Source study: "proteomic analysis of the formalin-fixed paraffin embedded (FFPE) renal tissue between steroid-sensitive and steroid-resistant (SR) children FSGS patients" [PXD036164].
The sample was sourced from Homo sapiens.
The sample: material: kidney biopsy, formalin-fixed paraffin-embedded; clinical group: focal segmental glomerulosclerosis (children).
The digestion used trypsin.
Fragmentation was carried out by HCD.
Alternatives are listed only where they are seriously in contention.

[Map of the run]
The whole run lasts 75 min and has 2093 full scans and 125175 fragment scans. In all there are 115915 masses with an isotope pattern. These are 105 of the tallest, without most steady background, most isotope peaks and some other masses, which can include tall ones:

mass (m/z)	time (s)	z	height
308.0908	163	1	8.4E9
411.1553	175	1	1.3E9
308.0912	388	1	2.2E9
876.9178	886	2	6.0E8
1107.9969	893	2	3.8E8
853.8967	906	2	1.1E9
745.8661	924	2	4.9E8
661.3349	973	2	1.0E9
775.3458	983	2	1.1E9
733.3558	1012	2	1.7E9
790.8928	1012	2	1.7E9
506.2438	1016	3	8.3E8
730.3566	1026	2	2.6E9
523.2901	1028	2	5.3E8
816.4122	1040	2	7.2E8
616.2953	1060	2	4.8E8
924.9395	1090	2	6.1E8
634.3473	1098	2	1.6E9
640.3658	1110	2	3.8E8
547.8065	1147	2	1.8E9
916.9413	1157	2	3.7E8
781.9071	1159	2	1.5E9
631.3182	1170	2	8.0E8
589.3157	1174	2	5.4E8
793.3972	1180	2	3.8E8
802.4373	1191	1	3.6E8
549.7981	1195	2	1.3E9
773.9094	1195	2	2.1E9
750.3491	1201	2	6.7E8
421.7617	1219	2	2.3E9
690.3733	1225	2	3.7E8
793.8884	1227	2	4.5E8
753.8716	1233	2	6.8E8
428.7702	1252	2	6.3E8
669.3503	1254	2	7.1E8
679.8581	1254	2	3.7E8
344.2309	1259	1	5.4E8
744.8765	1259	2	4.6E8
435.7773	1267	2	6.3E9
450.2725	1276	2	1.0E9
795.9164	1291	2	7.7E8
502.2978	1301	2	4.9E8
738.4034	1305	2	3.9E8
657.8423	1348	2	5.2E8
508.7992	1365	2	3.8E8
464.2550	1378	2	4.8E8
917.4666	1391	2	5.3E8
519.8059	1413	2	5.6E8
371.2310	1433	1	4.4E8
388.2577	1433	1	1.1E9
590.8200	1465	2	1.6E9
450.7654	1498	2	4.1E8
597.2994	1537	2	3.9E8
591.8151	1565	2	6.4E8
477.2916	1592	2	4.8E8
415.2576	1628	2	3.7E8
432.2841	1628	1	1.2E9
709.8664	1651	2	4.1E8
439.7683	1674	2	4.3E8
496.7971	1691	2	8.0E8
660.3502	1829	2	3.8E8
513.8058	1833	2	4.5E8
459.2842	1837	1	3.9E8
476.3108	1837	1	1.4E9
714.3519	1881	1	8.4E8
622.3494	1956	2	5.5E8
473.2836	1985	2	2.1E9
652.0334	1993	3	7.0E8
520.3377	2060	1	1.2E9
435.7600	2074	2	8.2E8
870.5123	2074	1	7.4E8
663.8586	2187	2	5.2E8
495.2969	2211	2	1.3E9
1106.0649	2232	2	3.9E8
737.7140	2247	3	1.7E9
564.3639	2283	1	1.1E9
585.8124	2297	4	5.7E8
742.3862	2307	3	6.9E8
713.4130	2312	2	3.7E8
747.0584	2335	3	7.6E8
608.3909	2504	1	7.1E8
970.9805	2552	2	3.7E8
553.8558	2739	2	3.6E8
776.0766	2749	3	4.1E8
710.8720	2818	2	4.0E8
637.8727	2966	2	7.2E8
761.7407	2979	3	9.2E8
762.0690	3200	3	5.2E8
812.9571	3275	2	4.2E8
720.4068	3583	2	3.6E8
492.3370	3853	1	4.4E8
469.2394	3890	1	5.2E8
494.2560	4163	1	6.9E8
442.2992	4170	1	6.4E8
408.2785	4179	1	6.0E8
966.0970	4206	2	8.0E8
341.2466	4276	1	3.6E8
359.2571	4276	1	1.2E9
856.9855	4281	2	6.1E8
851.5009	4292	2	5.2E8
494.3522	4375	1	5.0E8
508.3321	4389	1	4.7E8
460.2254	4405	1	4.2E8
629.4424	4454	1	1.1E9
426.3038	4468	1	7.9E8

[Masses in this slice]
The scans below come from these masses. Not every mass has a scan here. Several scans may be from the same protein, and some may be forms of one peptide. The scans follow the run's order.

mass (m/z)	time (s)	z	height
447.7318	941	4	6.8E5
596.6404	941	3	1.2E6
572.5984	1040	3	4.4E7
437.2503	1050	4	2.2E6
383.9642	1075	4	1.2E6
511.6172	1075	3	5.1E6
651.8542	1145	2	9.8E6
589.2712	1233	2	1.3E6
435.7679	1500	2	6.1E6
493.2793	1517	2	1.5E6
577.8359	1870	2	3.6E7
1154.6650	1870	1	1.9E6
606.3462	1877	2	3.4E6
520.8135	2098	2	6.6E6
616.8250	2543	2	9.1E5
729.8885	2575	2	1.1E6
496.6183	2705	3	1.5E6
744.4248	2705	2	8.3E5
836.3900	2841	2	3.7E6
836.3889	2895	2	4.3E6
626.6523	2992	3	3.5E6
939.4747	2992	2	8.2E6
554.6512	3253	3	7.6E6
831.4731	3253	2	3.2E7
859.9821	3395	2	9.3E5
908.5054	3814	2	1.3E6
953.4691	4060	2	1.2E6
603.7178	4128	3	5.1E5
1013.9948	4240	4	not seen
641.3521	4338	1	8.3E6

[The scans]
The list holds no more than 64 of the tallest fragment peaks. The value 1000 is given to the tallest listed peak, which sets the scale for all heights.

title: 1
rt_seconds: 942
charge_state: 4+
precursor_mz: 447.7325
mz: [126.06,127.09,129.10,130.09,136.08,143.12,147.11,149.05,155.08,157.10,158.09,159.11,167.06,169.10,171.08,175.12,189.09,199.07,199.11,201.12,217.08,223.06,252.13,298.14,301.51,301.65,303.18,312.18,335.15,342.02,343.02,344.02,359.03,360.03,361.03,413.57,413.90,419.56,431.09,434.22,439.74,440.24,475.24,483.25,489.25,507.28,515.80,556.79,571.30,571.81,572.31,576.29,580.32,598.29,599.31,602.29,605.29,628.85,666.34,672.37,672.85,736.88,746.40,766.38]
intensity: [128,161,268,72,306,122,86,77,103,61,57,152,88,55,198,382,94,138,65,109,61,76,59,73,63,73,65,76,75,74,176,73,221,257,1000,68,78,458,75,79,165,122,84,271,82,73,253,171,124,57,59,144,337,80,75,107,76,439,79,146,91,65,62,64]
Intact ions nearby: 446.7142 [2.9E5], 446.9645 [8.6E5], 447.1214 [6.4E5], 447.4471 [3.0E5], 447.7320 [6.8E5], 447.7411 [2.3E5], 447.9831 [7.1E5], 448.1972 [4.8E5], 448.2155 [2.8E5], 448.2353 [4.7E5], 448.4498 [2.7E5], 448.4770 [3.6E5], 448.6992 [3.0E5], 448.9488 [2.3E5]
Annotation: 175.12 is y1, 312.18 is y2, 475.24 is y3, 576.29 is y4, 746.40 is y6, 301.51 is y7^3+, 515.80 is y8^2+, 580.32 is y9^2+, 628.85 is y10^2+, 419.56 is y10^3+, 672.37 is y11^2+, 736.88 is y12^2+, 217.08 is b2, 158.09 is y1-NH3, 507.28 is y8-NH3^2+, 571.30 is y9-H2O^2+, 199.07 is b2-H2O, 298.14 is b3-H2O, 598.29 is b11-NH3^2+, 189.09 is a2, 136.08 is Imm-Y
Candidate: ESVESPEQK[Dimethyl]GLTYHR
Est. probability: 0.85
Close rivals: none found
Source protein: Glutathione hydrolase 1 proenzyme (GGT1, P19440)

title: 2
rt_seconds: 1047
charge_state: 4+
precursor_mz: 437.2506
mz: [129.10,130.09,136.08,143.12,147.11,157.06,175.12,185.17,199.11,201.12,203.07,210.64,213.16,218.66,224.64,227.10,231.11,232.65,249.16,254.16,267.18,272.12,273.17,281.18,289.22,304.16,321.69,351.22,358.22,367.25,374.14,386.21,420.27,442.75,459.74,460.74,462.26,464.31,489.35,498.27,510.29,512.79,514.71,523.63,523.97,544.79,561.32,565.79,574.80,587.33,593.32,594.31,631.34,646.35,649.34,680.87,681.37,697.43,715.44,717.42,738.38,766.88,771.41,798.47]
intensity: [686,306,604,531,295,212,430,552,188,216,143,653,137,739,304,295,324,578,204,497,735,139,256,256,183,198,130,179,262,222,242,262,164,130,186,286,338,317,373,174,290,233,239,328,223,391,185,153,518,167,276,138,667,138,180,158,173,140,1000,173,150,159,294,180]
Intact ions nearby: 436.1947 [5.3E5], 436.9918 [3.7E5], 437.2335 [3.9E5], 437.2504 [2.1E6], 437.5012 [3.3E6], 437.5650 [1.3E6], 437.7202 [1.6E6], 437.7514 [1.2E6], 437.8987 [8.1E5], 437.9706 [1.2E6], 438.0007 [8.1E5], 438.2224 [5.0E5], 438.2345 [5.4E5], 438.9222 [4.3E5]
Annotation: 147.11 is y1, 289.22 is y2, 489.35 is y4, 715.44 is y6, 358.22 is y6^2+, 544.79 is y9^2+, 593.32 is y10^2+, 367.25 is b3, 464.31 is b4, 232.65 is b4^2+, 281.18 is b5^2+, 442.75 is b8^2+, 129.10 is y1-H2O, 130.09 is y1-NH3, 697.43 is y6-H2O, 512.79 is y9-CH4SO^2+, 561.32 is y10-CH4SO^2+, 681.37 is y12-H2O^2+, 175.12 is b3-H2O^2+, 351.22 is internal PRP, 374.14 is internal PEM[Oxidation]
Candidate: LPRPPPPEM[Oxidation]PESLK[Methyl]K
Est. probability: 0.80
Close rivals: LPRPPPP[Oxidation]EMPESLK[Methyl]K [0.05]
Same sequence; the site is what is uncertain.
Source protein: Solute carrier family 25 member 3 (SLC25A3, Q00325)

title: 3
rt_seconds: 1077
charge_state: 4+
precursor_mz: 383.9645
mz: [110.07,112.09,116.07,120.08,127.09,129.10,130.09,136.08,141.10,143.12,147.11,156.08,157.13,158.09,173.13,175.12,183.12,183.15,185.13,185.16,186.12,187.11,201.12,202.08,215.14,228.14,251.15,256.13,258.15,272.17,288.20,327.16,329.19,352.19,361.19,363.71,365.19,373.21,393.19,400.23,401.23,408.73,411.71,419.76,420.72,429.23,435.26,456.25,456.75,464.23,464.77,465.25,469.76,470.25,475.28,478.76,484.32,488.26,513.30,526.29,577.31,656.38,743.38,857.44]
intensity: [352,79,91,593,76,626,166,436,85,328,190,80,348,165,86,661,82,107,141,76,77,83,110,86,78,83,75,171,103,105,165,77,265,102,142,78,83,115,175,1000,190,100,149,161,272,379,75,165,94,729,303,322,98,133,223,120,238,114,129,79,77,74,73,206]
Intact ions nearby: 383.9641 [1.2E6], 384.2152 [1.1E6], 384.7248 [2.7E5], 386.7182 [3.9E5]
Annotation: 175.12 is y1, 393.19 is y3, 464.23 is y4, 656.38 is b5, 429.23 is b7^2+, 478.76 is b8^2+, 158.09 is y1-NH3, 329.19 is y3-CH4SO, 400.23 is y4-CH4SO, 420.72 is b7-NH3^2+, 469.76 is b8-H2O^2+, 470.25 is b8-NH3^2+
Candidate: KREELSNVLAAM[Oxidation]R
Est. probability: 0.99
Close rivals: none found
Source protein: Large ribosomal subunit protein eL36 (RPL36, Q9Y3U8)

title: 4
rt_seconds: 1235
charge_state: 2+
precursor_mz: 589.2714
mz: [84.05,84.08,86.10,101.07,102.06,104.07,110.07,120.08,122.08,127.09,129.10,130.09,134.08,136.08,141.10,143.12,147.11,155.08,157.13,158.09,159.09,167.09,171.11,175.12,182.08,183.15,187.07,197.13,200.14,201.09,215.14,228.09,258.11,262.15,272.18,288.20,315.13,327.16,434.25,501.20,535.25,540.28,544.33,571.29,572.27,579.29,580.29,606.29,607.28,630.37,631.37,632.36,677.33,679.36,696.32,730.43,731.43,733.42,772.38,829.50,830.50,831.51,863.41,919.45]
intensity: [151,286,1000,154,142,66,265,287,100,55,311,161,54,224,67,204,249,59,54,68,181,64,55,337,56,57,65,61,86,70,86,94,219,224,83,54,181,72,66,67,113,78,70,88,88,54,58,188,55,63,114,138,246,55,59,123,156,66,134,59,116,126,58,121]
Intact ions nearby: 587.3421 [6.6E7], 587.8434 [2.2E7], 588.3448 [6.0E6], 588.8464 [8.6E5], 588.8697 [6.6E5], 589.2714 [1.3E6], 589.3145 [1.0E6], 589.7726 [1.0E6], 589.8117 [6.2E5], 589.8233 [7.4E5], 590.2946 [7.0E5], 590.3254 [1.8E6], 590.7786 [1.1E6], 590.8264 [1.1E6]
Annotation: 175.12 is y1, 262.15 is y2, 535.25 is y5, 606.29 is y6, 677.33 is y7, 863.41 is y8, 201.09 is b2, 258.11 is b3, 315.13 is b4, 158.09 is y1-NH3, 102.06 is a1, 159.09 is Imm-W
Candidate: [Formyl]-TAGGWAAASDSR
Est. probability: 0.85
Close rivals: none found
Source protein: Glutathione hydrolase 1 proenzyme (GGT1, P19440) (or a close relative)

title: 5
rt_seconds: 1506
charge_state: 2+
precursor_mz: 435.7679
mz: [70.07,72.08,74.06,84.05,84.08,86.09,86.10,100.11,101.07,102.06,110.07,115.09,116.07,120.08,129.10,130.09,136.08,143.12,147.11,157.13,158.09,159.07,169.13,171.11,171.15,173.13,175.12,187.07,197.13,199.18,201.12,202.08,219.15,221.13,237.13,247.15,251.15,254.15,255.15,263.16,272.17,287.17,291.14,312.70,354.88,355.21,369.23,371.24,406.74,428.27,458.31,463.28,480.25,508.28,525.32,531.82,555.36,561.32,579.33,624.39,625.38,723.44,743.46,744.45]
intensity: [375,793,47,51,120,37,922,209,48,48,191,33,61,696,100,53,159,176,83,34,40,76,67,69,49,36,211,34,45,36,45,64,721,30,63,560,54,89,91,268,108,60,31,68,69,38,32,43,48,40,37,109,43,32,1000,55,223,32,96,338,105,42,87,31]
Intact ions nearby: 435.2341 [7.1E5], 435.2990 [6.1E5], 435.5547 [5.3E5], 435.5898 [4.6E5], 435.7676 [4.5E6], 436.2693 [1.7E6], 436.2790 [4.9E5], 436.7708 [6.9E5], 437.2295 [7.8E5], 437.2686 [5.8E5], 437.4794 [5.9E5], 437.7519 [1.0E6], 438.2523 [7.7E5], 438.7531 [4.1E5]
Annotation: 175.12 is y1, 272.17 is y2, 428.27 is y3, 525.32 is y4, 263.16 is y4^2+, 624.39 is y5, 312.70 is y5^2+, 247.15 is b2, 158.09 is y1-NH3, 255.15 is y2-NH3, 219.15 is a2, 169.13 is internal VP-CO, 197.13 is internal VP, 254.15 is internal PK[Formyl], 70.07 is Imm-P, 72.08 is Imm-V, 120.08 is Imm-F
Candidate: FVVPK[Formyl]PR
Est. probability: 0.90
Close rivals: none found
Source protein: Solute carrier family 25 member 3 (SLC25A3, Q00325)

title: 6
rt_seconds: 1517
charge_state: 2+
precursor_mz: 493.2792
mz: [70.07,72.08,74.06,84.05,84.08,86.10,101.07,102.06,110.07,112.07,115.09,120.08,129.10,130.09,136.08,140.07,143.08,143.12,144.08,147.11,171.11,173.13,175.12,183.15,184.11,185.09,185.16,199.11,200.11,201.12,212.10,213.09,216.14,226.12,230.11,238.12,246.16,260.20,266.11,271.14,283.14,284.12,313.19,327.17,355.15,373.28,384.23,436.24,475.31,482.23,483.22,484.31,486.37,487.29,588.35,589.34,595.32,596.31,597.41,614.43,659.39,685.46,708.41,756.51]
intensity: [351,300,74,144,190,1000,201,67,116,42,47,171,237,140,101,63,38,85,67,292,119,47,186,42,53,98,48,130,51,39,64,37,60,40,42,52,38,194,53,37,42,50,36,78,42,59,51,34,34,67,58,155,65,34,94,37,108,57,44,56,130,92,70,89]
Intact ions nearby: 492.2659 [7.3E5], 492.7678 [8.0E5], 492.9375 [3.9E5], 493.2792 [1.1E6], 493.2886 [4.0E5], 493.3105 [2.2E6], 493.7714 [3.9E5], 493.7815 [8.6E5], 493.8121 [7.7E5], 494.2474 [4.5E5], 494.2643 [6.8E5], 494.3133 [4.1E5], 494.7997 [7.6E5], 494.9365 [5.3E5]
Annotation: 175.12 is y1, 246.16 is y2, 487.29 is y4, 588.35 is y5, 659.39 is y6, 199.11 is b2, 327.17 is b3, 482.23 is b5-NH3, 171.11 is a2, 74.06 is Imm-T, 84.05 is Imm-Q-NH3, 86.10 is Imm-L/I, 101.07 is Imm-Q
Candidate: [Formyl]-GLQATQLAR
Est. probability: 0.65
Close rivals: none found
Source protein: Thiosulfate:glutathione sulfurtransferase (TSTD1, Q8NFU3), if the peptide is right

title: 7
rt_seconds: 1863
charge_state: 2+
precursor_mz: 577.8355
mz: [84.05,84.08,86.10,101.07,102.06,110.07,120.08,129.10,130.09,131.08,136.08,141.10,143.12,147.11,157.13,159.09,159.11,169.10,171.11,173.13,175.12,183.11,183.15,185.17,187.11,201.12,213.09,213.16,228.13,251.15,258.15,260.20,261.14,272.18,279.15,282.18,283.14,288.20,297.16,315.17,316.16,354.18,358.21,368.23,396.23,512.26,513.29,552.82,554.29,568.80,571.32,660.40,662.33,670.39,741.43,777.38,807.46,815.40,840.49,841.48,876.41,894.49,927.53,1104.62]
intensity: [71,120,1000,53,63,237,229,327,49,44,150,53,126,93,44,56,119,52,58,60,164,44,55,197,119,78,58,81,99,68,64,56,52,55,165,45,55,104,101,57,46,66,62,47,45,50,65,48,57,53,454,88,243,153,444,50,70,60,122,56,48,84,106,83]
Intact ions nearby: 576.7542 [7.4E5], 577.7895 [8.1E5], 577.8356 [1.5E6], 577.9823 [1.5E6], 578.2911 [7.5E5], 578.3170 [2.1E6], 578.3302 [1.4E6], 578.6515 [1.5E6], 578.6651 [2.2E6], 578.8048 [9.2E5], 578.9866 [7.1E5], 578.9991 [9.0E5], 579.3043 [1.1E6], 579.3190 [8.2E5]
Annotation: 175.12 is y1, 288.20 is y2, 571.32 is y5, 670.39 is y6, 741.43 is y7, 927.53 is y9, 228.13 is b3, 315.17 is b4, 554.29 is y5-NH3, 297.16 is b4-H2O, 396.23 is b5-H2O, 258.15 is internal GLS, 84.05 is Imm-E-H2O, 86.10 is Imm-L/I, 102.06 is Imm-E
Candidate: GGLSVAVPGEIR
Est. probability: 0.99
Close rivals: none found
Source protein: Glutathione hydrolase 1 proenzyme (GGT1, P19440) (or a close relative)

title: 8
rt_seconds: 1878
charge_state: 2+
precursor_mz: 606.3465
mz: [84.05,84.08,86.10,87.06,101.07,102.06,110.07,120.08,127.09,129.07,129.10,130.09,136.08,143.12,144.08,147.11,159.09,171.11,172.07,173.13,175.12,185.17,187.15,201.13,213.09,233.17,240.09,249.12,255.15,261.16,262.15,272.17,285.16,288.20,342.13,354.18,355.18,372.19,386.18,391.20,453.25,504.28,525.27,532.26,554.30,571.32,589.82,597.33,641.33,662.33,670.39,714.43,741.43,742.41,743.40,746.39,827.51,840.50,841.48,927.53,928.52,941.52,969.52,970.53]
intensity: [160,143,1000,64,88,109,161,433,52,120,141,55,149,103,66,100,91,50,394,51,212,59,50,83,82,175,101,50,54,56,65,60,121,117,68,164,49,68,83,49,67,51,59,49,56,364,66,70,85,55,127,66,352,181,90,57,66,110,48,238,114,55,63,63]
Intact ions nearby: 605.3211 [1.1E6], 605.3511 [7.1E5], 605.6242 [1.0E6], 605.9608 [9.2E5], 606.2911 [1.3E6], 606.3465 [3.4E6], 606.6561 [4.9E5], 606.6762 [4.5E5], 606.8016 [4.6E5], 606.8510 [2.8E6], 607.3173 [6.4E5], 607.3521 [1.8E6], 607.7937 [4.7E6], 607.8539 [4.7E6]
Against scan 7, the neutral mass is about 57.02 Da heavier. Recurring here: scan 7's y1, y2, y5, y6, y7 and y9. Shifted by that mass: scan 7's b3 to 285.16, b4 to 372.19.
Annotation: 175.12 is y1, 288.20 is y2, 571.32 is y5, 670.39 is y6, 741.43 is y7, 840.50 is y8, 927.53 is y9, 172.07 is b2, 285.16 is b3, 372.19 is b4, 554.30 is y5-NH3, 354.18 is b4-H2O, 453.25 is b5-H2O, 87.06 is a1, 144.08 is a2, 143.12 is internal GL-CO, 171.11 is internal GL, 173.13 is internal LS-CO, 201.13 is internal LS, 84.05 is Imm-E-H2O, 86.10 is Imm-L/I, 102.06 is Imm-E
Candidate: [Carbamidomethyl]-GGLSVAVPGEIR
Est. probability: 0.70
Close rivals: none found
Source protein: Glutathione hydrolase 1 proenzyme (GGT1, P19440) (or a close relative), if the peptide is right

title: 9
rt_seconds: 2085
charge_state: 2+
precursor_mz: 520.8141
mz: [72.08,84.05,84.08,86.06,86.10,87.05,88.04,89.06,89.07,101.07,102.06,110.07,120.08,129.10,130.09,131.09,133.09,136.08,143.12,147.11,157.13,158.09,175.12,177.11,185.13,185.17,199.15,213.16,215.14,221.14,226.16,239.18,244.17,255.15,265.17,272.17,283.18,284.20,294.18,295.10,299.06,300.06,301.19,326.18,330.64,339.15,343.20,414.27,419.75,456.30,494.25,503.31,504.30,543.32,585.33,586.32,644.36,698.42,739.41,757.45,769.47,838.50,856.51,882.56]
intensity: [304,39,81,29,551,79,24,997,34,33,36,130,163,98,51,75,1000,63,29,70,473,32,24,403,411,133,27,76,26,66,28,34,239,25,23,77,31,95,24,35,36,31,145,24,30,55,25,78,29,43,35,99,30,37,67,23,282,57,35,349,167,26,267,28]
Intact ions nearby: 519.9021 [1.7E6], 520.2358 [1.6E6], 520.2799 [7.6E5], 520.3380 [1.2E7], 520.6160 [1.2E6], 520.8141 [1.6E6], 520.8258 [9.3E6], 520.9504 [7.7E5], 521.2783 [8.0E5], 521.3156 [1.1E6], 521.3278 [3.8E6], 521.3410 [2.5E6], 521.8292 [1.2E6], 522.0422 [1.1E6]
Annotation: 175.12 is y1, 456.30 is y4, 769.47 is y7, 882.56 is y8, 272.17 is b2, 343.20 is b3, 585.33 is b5, 698.42 is b6, 158.09 is y1-NH3, 255.15 is y2-NH3, 131.09 is a1, 244.17 is a2, 84.05 is Imm-E-H2O, 86.10 is Imm-L/I, 102.06 is Imm-E
Candidate: [Carbamidomethyl]-TLAIELAPR
Est. probability: 0.50
Close rivals: none found
Source protein: Dehydrogenase/reductase SDR family member 4 (DHRS4, Q9BTZ2) (or a close relative), if the peptide is right

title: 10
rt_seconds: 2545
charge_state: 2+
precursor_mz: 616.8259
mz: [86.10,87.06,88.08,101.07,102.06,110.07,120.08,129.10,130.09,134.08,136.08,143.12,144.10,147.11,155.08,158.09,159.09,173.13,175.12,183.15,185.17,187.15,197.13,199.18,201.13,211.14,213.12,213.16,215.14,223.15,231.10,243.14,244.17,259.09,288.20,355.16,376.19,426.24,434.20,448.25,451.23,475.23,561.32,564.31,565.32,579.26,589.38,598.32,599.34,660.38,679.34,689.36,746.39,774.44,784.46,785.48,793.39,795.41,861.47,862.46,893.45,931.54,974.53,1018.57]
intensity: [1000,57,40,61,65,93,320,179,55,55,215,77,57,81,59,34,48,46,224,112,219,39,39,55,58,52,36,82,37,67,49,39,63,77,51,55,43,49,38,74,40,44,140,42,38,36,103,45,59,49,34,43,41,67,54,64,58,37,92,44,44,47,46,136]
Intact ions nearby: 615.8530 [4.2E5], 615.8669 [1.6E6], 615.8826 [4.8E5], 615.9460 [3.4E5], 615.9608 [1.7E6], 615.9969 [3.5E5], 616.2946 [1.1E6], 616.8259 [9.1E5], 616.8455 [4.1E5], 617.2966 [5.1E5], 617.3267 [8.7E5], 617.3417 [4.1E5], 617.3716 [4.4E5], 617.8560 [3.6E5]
Annotation: 175.12 is y1, 561.32 is y5, 660.38 is y6, 774.44 is y7, 861.47 is y8, 974.53 is y9, 259.09 is b2, 158.09 is y1-NH3, 102.06 is a1, 231.10 is a2, 86.10 is Imm-L/I, 87.06 is Imm-N
Candidate: EELSNVLAAMR
Est. probability: 0.99
Close rivals: none found
Source protein: Large ribosomal subunit protein eL36 (RPL36, Q9Y3U8)

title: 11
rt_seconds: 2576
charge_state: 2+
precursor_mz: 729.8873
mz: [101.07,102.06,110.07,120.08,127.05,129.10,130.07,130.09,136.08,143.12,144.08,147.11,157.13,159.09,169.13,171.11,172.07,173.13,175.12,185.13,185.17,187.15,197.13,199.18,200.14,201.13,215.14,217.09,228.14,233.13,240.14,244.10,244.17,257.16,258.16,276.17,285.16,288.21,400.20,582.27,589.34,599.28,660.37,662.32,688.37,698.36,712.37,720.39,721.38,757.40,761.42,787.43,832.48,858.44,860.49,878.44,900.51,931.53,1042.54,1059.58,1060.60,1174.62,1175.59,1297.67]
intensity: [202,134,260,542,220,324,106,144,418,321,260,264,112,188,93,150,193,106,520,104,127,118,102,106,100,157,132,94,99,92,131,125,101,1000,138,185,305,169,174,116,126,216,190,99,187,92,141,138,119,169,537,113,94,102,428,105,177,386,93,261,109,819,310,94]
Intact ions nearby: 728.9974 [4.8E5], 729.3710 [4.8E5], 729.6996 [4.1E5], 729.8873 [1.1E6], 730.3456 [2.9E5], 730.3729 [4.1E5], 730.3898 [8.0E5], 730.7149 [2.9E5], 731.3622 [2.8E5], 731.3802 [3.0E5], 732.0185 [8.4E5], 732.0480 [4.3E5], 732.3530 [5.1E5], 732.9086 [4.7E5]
Annotation: 175.12 is y1, 276.17 is y2, 589.34 is y5, 660.37 is y6, 761.42 is y7, 860.49 is y8, 931.53 is y9, 1059.58 is y10, 1174.62 is y11, 172.07 is b1, 285.16 is b2, 599.28 is b5, 698.36 is b6, 258.16 is y2-H2O, 1042.54 is y10-NH3, 144.08 is a1, 257.16 is a2, 721.38 is precursor-NH3^2+, 143.12 is internal AV-CO, 157.13 is internal AL-CO, 171.11 is internal AV, 173.13 is internal VT-CO, 185.13 is internal AL, 201.13 is internal VT, 244.10 is internal DQ, 101.07 is Imm-Q, 102.06 is Imm-E
Candidate: [Carbamidomethyl]-NIDQAVTAALETR
Est. probability: 0.90
Close rivals: none found
Source protein: Glutathione hydrolase 1 proenzyme (GGT1, P19440) (or a close relative)

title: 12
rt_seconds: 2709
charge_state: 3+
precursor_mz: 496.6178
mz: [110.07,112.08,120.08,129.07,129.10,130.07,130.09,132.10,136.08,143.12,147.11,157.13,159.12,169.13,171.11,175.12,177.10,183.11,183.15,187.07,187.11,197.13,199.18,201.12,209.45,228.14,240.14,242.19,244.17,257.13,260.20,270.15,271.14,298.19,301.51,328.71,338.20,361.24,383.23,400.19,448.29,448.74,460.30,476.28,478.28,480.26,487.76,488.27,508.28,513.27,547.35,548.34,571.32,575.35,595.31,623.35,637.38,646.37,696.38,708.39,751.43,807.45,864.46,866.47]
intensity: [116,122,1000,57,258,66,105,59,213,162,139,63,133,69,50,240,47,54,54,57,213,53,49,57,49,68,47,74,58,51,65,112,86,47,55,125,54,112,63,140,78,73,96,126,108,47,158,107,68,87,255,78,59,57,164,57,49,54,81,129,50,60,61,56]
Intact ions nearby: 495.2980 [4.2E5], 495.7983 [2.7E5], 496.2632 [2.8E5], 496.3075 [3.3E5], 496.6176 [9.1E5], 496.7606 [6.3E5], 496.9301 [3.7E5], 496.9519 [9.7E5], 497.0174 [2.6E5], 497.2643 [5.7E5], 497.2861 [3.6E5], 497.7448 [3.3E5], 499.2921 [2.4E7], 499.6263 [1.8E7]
Annotation: 147.11 is y1, 260.20 is y2, 361.24 is y3, 547.35 is y5, 751.43 is y7, 476.28 is b4, 623.35 is b5, 129.10 is y1-H2O, 130.09 is y1-NH3, 448.29 is a4, 120.08 is Imm-F, 136.08 is Imm-Y
Candidate: YK[Methyl]GIFNGFSVTLK
Est. probability: 0.85
Close rivals: none found
Source protein: Solute carrier family 25 member 3 (SLC25A3, Q00325)

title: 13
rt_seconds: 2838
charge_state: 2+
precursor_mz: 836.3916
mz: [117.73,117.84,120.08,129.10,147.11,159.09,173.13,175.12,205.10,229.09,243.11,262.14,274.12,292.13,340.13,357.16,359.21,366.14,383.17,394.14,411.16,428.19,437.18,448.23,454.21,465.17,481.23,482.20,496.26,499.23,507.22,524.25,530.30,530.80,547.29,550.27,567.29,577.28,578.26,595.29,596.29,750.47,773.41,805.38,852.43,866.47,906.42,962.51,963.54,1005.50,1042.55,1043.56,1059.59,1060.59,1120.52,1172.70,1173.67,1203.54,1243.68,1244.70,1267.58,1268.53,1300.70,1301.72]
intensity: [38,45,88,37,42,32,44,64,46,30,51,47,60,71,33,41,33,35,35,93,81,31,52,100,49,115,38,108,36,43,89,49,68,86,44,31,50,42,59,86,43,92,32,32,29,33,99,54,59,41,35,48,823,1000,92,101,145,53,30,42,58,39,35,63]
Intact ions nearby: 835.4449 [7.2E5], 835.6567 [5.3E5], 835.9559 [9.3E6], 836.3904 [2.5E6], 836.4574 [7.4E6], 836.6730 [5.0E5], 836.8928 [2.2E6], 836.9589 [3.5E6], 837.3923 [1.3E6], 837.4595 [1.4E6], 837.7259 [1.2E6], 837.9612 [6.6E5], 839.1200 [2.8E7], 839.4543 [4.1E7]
Annotation: 147.11 is y1, 262.14 is y2, 448.23 is y3, 547.29 is y4, 805.38 is y6, 906.42 is y7, 1005.50 is y8, 1120.52 is y9, 205.10 is b2, 292.13 is b3, 129.10 is y1-H2O, 274.12 is b3-H2O, 120.08 is Imm-F, 159.09 is Imm-W
Candidate: FGSLM[Oxidation]DVTEEVWDK
Est. probability: 0.45
Close rivals: FGSIM[Oxidation]DVTEEVWDK [0.45]
These differ only by I and L, which have the same mass.
Source protein: Dehydrogenase/reductase SDR family member 4 (DHRS4, Q9BTZ2) (or a close relative)

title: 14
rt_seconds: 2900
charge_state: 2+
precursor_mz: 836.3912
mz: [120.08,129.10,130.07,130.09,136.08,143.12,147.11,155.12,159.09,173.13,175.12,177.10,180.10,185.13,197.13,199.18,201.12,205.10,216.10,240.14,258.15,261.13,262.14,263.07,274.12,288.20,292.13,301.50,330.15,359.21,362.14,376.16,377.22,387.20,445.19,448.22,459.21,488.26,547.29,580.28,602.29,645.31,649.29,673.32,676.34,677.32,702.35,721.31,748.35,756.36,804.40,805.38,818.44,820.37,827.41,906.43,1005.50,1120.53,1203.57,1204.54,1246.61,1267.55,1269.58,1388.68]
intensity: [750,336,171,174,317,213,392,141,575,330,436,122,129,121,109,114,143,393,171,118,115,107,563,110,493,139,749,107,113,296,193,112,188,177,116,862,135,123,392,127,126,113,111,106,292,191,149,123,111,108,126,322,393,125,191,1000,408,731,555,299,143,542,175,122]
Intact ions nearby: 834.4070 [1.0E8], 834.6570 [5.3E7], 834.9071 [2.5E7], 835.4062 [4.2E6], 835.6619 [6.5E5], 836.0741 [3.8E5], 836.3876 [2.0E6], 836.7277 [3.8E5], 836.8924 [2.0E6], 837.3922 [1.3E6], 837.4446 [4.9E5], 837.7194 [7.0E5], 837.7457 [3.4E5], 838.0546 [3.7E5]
Annotation: 147.11 is y1, 262.14 is y2, 448.22 is y3, 547.29 is y4, 676.34 is y5, 805.38 is y6, 906.43 is y7, 1005.50 is y8, 1120.53 is y9, 1267.55 is y10, 205.10 is b2, 292.13 is b3, 129.10 is y1-H2O, 130.09 is y1-NH3, 1203.57 is y10-CH4SO, 274.12 is b3-H2O, 488.26 is b5-CH4SO, 702.35 is b7-CH4SO, 748.35 is b7-H2O, 177.10 is a2, 173.13 is internal SL-CO, 201.12 is internal SL, 261.13 is internal LM[Oxidation], 263.07 is internal M[Oxidation]D, 362.14 is internal M[Oxidation]DV, 376.16 is internal LM[Oxidation]D, 459.21 is internal VTEE, 120.08 is Imm-F, 159.09 is Imm-W
Candidate: FGSLM[Oxidation]DVTEEVWDK
Est. probability: 0.50
Close rivals: FGSIM[Oxidation]DVTEEVWDK [0.50]
These differ only by I and L, which have the same mass.
Source protein: Dehydrogenase/reductase SDR family member 4 (DHRS4, Q9BTZ2) (or a close relative)

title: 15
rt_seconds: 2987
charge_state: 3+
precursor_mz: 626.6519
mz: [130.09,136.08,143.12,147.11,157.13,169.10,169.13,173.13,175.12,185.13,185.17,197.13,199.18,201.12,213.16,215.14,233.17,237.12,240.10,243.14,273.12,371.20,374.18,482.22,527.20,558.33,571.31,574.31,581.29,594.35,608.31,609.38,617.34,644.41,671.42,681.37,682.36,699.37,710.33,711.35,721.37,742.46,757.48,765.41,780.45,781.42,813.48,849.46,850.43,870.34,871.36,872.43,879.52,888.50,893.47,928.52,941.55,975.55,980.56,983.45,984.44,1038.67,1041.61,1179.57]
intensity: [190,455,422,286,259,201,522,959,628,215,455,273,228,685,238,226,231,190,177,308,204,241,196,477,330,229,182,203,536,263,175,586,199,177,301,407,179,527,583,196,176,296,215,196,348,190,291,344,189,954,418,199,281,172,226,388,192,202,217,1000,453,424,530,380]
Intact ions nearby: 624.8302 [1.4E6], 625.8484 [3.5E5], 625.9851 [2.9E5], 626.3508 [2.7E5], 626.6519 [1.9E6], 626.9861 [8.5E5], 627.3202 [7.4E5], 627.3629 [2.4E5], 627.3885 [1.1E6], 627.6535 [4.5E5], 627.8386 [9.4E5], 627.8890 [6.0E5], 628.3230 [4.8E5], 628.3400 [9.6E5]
Annotation: 175.12 is y1, 482.22 is y3, 581.29 is y4, 710.33 is y5, 983.45 is y7, 1179.57 is y9, 201.12 is b2, 571.31 is b5, 699.37 is b6, 681.37 is b6-H2O, 173.13 is a2
Candidate: TVIEQQPVLC[Carbamidomethyl]EVFC[Carbamidomethyl]R
Est. probability: 0.99
Close rivals: none found
Source protein: Glutathione hydrolase 1 proenzyme (GGT1, P19440) (or a close relative)
Probably co-isolated: LVLDAALALQAR [z=2] - 213.16 is b2, 671.42 is y6, 742.46 is y7, 928.52 is y9, 1041.61 is y10

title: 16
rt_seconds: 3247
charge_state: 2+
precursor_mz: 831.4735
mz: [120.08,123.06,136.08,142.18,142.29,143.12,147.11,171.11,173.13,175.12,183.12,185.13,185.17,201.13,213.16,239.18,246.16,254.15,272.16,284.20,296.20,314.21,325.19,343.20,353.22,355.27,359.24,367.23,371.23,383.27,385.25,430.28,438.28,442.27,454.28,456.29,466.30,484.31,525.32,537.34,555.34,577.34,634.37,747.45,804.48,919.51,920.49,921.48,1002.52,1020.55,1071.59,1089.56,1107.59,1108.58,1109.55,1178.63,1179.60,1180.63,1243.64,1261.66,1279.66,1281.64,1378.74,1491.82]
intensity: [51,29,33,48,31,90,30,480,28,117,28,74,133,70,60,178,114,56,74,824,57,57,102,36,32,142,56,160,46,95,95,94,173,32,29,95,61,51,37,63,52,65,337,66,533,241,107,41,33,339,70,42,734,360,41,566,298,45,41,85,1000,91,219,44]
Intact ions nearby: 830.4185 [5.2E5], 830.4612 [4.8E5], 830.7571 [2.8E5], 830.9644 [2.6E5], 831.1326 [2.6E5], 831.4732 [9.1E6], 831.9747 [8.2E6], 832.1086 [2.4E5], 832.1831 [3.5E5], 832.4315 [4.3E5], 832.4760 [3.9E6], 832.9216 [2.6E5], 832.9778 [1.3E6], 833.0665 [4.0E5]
Annotation: 175.12 is y1, 246.16 is y2, 359.24 is y3, 430.28 is y4, 577.34 is y5, 634.37 is y6, 747.45 is y7, 804.48 is y8, 919.51 is y9, 1020.55 is y10, 1107.59 is y11, 1178.63 is y12, 1279.66 is y13, 1378.74 is y14, 1491.82 is y15, 171.11 is b2, 284.20 is b3, 383.27 is b4, 484.31 is b5, 1261.66 is y13-H2O, 466.30 is b5-H2O, 537.34 is b6-H2O, 143.12 is a2, 355.27 is a4, 173.13 is internal VT-CO, 185.13 is internal AL, 185.17 is internal LV-CO, 201.13 is internal VT, 213.16 is internal LV, 272.16 is internal VTA, 296.20 is internal LVT-H2O, 314.21 is internal LVT, 385.25 is internal ALVT, 120.08 is Imm-F
Candidate: VALVTASTDGIGFAIAR
Est. probability: 0.99
Close rivals: none found
Source protein: Dehydrogenase/reductase SDR family member 4 (DHRS4, Q9BTZ2) (or a close relative)

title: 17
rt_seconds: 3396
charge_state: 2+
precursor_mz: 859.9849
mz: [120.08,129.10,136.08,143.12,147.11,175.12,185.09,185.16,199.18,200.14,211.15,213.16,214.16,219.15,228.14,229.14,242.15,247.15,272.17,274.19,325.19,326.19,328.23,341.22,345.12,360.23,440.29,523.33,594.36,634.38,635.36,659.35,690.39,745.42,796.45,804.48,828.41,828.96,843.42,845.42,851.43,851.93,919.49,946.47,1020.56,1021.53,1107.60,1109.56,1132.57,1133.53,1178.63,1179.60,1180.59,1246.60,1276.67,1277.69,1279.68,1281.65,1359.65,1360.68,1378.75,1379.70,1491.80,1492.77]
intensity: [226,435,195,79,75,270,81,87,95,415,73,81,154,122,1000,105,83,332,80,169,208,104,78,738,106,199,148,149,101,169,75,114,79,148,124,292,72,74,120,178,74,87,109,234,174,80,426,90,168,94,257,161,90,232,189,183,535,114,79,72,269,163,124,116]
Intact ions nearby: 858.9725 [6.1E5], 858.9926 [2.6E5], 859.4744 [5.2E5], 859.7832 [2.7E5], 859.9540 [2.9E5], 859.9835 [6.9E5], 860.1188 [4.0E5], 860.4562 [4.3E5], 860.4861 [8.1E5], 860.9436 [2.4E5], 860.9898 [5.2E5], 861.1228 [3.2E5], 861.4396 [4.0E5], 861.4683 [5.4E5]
Relative to scan 16, this peptide measures about 57.02 Da heavier. Shared peaks include scan 16's y8, y9, y10, y11, y12, y13, y14 and y15. Moved by the same mass: that scan's b2 to 228.14, b3 to 341.22, b4 to 440.29.
Annotation: 175.12 is y1, 634.38 is y6, 804.48 is y8, 919.49 is y9, 1020.56 is y10, 1107.60 is y11, 1178.63 is y12, 1279.68 is y13, 1378.75 is y14, 1491.80 is y15, 228.14 is b2, 341.22 is b3, 440.29 is b4, 229.14 is y2-NH3, 523.33 is b5-H2O, 594.36 is b6-H2O, 129.10 is a1, 200.14 is a2, 185.16 is internal LV-CO, 213.16 is internal LV, 120.08 is Imm-F
Candidate: [Carbamidomethyl]-VALVTASTDGIGFAIAR
Est. probability: 0.70
Close rivals: none found
Source protein: Dehydrogenase/reductase SDR family member 4 (DHRS4, Q9BTZ2) (or a close relative), if the peptide is right

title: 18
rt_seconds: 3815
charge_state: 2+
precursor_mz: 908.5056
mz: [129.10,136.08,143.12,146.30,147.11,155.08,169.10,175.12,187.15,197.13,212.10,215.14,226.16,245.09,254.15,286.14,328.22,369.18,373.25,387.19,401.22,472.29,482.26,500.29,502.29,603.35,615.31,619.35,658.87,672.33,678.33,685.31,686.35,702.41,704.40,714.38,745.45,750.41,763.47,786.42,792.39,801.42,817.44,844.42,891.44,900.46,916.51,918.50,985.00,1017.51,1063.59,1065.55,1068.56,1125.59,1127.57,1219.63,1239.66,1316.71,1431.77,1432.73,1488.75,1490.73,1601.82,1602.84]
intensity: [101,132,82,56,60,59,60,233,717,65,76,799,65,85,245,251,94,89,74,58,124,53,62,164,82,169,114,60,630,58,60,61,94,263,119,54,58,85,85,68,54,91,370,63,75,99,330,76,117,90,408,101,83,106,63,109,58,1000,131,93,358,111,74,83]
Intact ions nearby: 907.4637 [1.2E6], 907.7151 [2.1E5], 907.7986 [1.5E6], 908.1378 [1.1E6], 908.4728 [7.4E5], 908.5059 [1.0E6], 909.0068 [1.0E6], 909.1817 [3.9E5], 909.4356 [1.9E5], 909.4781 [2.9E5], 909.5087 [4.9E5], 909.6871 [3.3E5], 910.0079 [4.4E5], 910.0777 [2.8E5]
Annotation: 175.12 is y1, 373.25 is y3, 502.29 is y4, 603.35 is y5, 702.41 is y6, 817.44 is y7, 916.51 is y8, 1063.59 is y9, 1316.71 is y11, 658.87 is y11^2+, 1431.77 is y12, 1488.75 is y13, 801.42 is y14^2+, 215.14 is b2, 328.22 is b3, 500.29 is b9^2+, 197.13 is b2-H2O, 482.26 is b5-H2O, 187.15 is a2, 226.16 is internal PK[Formyl]-CO, 254.15 is internal PK[Formyl], 286.14 is internal LGD, 401.22 is internal PK[Formyl]F, 615.31 is internal PK[Formyl]FVD, 714.38 is internal PK[Formyl]FVDV
Candidate: TLLGDPK[Formyl]FVDVTEVVR
Est. probability: 0.90
Close rivals: none found
Source protein: Glutathione hydrolase 1 proenzyme (GGT1, P19440) (or a close relative)

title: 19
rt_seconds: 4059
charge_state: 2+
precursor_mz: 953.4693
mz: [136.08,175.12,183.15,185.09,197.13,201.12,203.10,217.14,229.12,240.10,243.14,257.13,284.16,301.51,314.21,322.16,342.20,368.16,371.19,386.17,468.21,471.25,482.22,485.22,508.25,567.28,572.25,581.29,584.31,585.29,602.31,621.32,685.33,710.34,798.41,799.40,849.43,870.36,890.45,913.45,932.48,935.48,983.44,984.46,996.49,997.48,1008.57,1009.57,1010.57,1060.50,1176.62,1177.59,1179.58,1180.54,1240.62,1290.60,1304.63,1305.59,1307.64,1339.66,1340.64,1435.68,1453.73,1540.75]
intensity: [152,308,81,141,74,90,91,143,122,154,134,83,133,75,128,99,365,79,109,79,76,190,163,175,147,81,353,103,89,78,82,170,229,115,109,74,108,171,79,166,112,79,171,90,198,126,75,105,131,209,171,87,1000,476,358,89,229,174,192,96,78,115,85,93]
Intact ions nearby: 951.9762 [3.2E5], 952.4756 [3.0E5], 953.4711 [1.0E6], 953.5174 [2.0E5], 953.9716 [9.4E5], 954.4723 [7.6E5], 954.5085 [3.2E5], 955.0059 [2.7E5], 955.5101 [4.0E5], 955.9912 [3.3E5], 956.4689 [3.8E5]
Compared with scan 15, this peptide measures about 27.99 Da heavier. Recurring here: that scan's y1, y3, y4, y5, y7 and y9. Shifted by that mass: that scan's b2 to 229.12.
Annotation: 175.12 is y1, 482.22 is y3, 581.29 is y4, 710.34 is y5, 870.36 is y6, 983.44 is y7, 1179.58 is y9, 1307.64 is y10, 1435.68 is y11, 229.12 is b2, 342.20 is b3, 471.25 is b4, 1290.60 is y10-NH3, 201.12 is a2, 314.21 is a3, 368.16 is internal EQQ-H2O, 371.19 is internal IEQ, 386.17 is internal EQQ
Candidate: [Formyl]-TVIEQQPVLC[Carbamidomethyl]EVFC[Carbamidomethyl]R
Est. probability: 0.85
Close rivals: none found
Source protein: Glutathione hydrolase 1 proenzyme (GGT1, P19440) (or a close relative)

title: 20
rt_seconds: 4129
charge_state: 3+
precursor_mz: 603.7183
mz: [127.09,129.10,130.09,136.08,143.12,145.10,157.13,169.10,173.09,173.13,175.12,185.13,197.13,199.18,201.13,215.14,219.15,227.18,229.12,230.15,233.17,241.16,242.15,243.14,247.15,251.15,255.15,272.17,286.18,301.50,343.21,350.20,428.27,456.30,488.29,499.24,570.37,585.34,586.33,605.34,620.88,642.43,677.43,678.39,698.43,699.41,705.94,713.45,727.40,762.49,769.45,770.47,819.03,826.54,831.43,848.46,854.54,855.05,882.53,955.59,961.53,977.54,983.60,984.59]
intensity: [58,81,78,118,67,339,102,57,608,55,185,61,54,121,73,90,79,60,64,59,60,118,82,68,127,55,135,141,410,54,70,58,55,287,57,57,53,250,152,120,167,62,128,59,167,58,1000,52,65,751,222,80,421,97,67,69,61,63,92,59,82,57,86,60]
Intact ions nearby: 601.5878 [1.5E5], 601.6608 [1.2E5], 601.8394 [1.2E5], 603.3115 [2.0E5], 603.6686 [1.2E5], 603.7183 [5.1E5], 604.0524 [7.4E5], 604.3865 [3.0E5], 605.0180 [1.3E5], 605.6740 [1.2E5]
Annotation: 175.12 is y1, 272.17 is y2, 343.21 is y3, 456.30 is y4, 585.34 is y5, 698.43 is y6, 769.45 is y7, 983.60 is y9, 570.37 is y10^2+, 620.88 is y11^2+, 705.94 is y13^2+, 762.49 is y14^2+, 819.03 is y15^2+, 854.54 is y16^2+, 173.09 is b2, 286.18 is b3, 826.54 is b8, 677.43 is b13^2+, 255.15 is y2-NH3, 145.10 is a2, 157.13 is internal AL-CO, 169.10 is internal AP, 185.13 is internal AL, 197.13 is internal LT-H2O, 199.18 is internal LL-CO, 215.14 is internal LT, 227.18 is internal LL, 243.14 is internal IE
Candidate: TALLGLTK[Dimethyl]TLAIELAPR
Est. probability: 0.90
Close rivals: none found
Source protein: Dehydrogenase/reductase SDR family member 4 (DHRS4, Q9BTZ2)

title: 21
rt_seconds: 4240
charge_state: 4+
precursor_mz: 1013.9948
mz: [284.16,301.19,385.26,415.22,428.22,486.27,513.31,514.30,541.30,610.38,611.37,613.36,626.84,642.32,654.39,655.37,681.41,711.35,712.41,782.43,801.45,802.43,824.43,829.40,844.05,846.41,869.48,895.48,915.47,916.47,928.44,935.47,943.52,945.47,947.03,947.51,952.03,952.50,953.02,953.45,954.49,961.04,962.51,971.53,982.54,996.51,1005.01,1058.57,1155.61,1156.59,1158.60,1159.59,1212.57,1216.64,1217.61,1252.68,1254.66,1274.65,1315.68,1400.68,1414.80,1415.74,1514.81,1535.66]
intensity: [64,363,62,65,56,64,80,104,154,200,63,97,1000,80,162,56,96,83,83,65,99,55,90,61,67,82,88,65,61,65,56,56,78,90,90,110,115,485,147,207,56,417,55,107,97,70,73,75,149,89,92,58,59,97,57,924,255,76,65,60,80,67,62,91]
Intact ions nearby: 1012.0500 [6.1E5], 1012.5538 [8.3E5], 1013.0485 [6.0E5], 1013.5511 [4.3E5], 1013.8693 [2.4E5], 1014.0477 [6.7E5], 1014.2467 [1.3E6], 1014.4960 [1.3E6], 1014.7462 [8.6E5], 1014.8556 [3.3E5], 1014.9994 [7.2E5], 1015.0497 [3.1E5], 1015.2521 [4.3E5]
Annotation: 301.19 is y3, 971.53 is y9, 486.27 is y9^2+, 1058.57 is y10, 1155.61 is y11, 1252.68 is y12, 626.84 is y12^2+, 284.16 is b3, 428.22 is b5, 541.30 is b6, 654.39 is b7, 801.45 is b8, 1158.60 is b11, 1535.66 is b14, 642.32 is internal PSITNE
Candidate: SPVSGILFNNEM[Oxidation]DDFSSPSITNEFGVPPSPANFIQPGK
Est. probability: 0.90
Close rivals: none found
Source protein: Glutathione hydrolase 1 proenzyme (GGT1, P19440)

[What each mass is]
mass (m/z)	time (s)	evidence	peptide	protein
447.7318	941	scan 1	ESVESPEQK[Dimethyl]GLTYHR	GGT1
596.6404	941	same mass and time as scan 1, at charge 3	ESVESPEQK[Dimethyl]GLTYHR	GGT1
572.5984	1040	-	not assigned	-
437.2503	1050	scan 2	LPRPPPPEM[Oxidation]PESLK[Methyl]K (site uncertain)	SLC25A3
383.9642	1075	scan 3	KREELSNVLAAM[Oxidation]R	RPL36
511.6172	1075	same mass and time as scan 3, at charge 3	KREELSNVLAAM[Oxidation]R	RPL36
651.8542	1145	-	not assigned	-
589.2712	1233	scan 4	[Formyl]-TAGGWAAASDSR	GGT1 (or a close relative)
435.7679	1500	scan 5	FVVPK[Formyl]PR	SLC25A3
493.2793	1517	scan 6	[Formyl]-GLQATQLAR (uncertain)	TSTD1, if the peptide is right
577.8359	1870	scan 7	GGLSVAVPGEIR	GGT1 (or a close relative)
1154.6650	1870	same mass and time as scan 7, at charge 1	GGLSVAVPGEIR	GGT1 (or a close relative)
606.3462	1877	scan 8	[Carbamidomethyl]-GGLSVAVPGEIR (uncertain)	GGT1 (or a close relative), if the peptide is right
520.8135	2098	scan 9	[Carbamidomethyl]-TLAIELAPR (uncertain)	DHRS4 (or a close relative), if the peptide is right
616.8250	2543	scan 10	EELSNVLAAMR	RPL36
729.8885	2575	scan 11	[Carbamidomethyl]-NIDQAVTAALETR	GGT1 (or a close relative)
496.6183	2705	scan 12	YK[Methyl]GIFNGFSVTLK	SLC25A3
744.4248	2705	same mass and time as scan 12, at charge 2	YK[Methyl]GIFNGFSVTLK	SLC25A3
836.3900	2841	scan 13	FGSLM[Oxidation]DVTEEVWDK (I or L uncertain)	DHRS4 (or a close relative)
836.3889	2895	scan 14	FGSLM[Oxidation]DVTEEVWDK (I or L uncertain)	DHRS4 (or a close relative)
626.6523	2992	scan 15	TVIEQQPVLC[Carbamidomethyl]EVFC[Carbamidomethyl]R	GGT1 (or a close relative)
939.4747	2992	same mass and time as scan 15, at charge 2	TVIEQQPVLC[Carbamidomethyl]EVFC[Carbamidomethyl]R	GGT1 (or a close relative)
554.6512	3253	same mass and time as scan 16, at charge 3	VALVTASTDGIGFAIAR	DHRS4 (or a close relative)
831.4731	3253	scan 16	VALVTASTDGIGFAIAR	DHRS4 (or a close relative)
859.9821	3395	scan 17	[Carbamidomethyl]-VALVTASTDGIGFAIAR (uncertain)	DHRS4 (or a close relative), if the peptide is right
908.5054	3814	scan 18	TLLGDPK[Formyl]FVDVTEVVR	GGT1 (or a close relative)
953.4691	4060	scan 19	[Formyl]-TVIEQQPVLC[Carbamidomethyl]EVFC[Carbamidomethyl]R	GGT1 (or a close relative)
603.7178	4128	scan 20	TALLGLTK[Dimethyl]TLAIELAPR	DHRS4
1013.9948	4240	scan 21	SPVSGILFNNEM[Oxidation]DDFSSPSITNEFGVPPSPANFIQPGK	GGT1
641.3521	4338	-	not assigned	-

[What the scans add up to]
- Scans 1, 4, 7, 11, 15, 18, 19 and 21: 7 peptides of Glutathione hydrolase 1 proenzyme (GGT1, P19440). These scans cover residues 128-139, 183-197, 301-315, 328-343, 410-447, 518-530 and 550-561 of its 569 residues. 5 of the peptides could also come from a close relative. Scan 8 may belong here too.
- Scans 2, 5 and 12: 3 peptides of Solute carrier family 25 member 3 (SLC25A3, Q00325). These scans cover residues 100-112, 248-254 and 342-356 of its 362 residues.
- Scans 3 and 10: 2 peptides of Large ribosomal subunit protein eL36 (RPL36, Q9Y3U8). These scans cover residues 86-98 of its 105 residues.
- Scans 13, 14, 16 and 20: 3 peptides of Dehydrogenase/reductase SDR family member 4 (DHRS4, Q9BTZ2). These scans cover residues 34-50, 123-136 and 187-203 of its 278 residues. 2 of the peptides could also come from a close relative. Scans 9 and 17 may belong here too.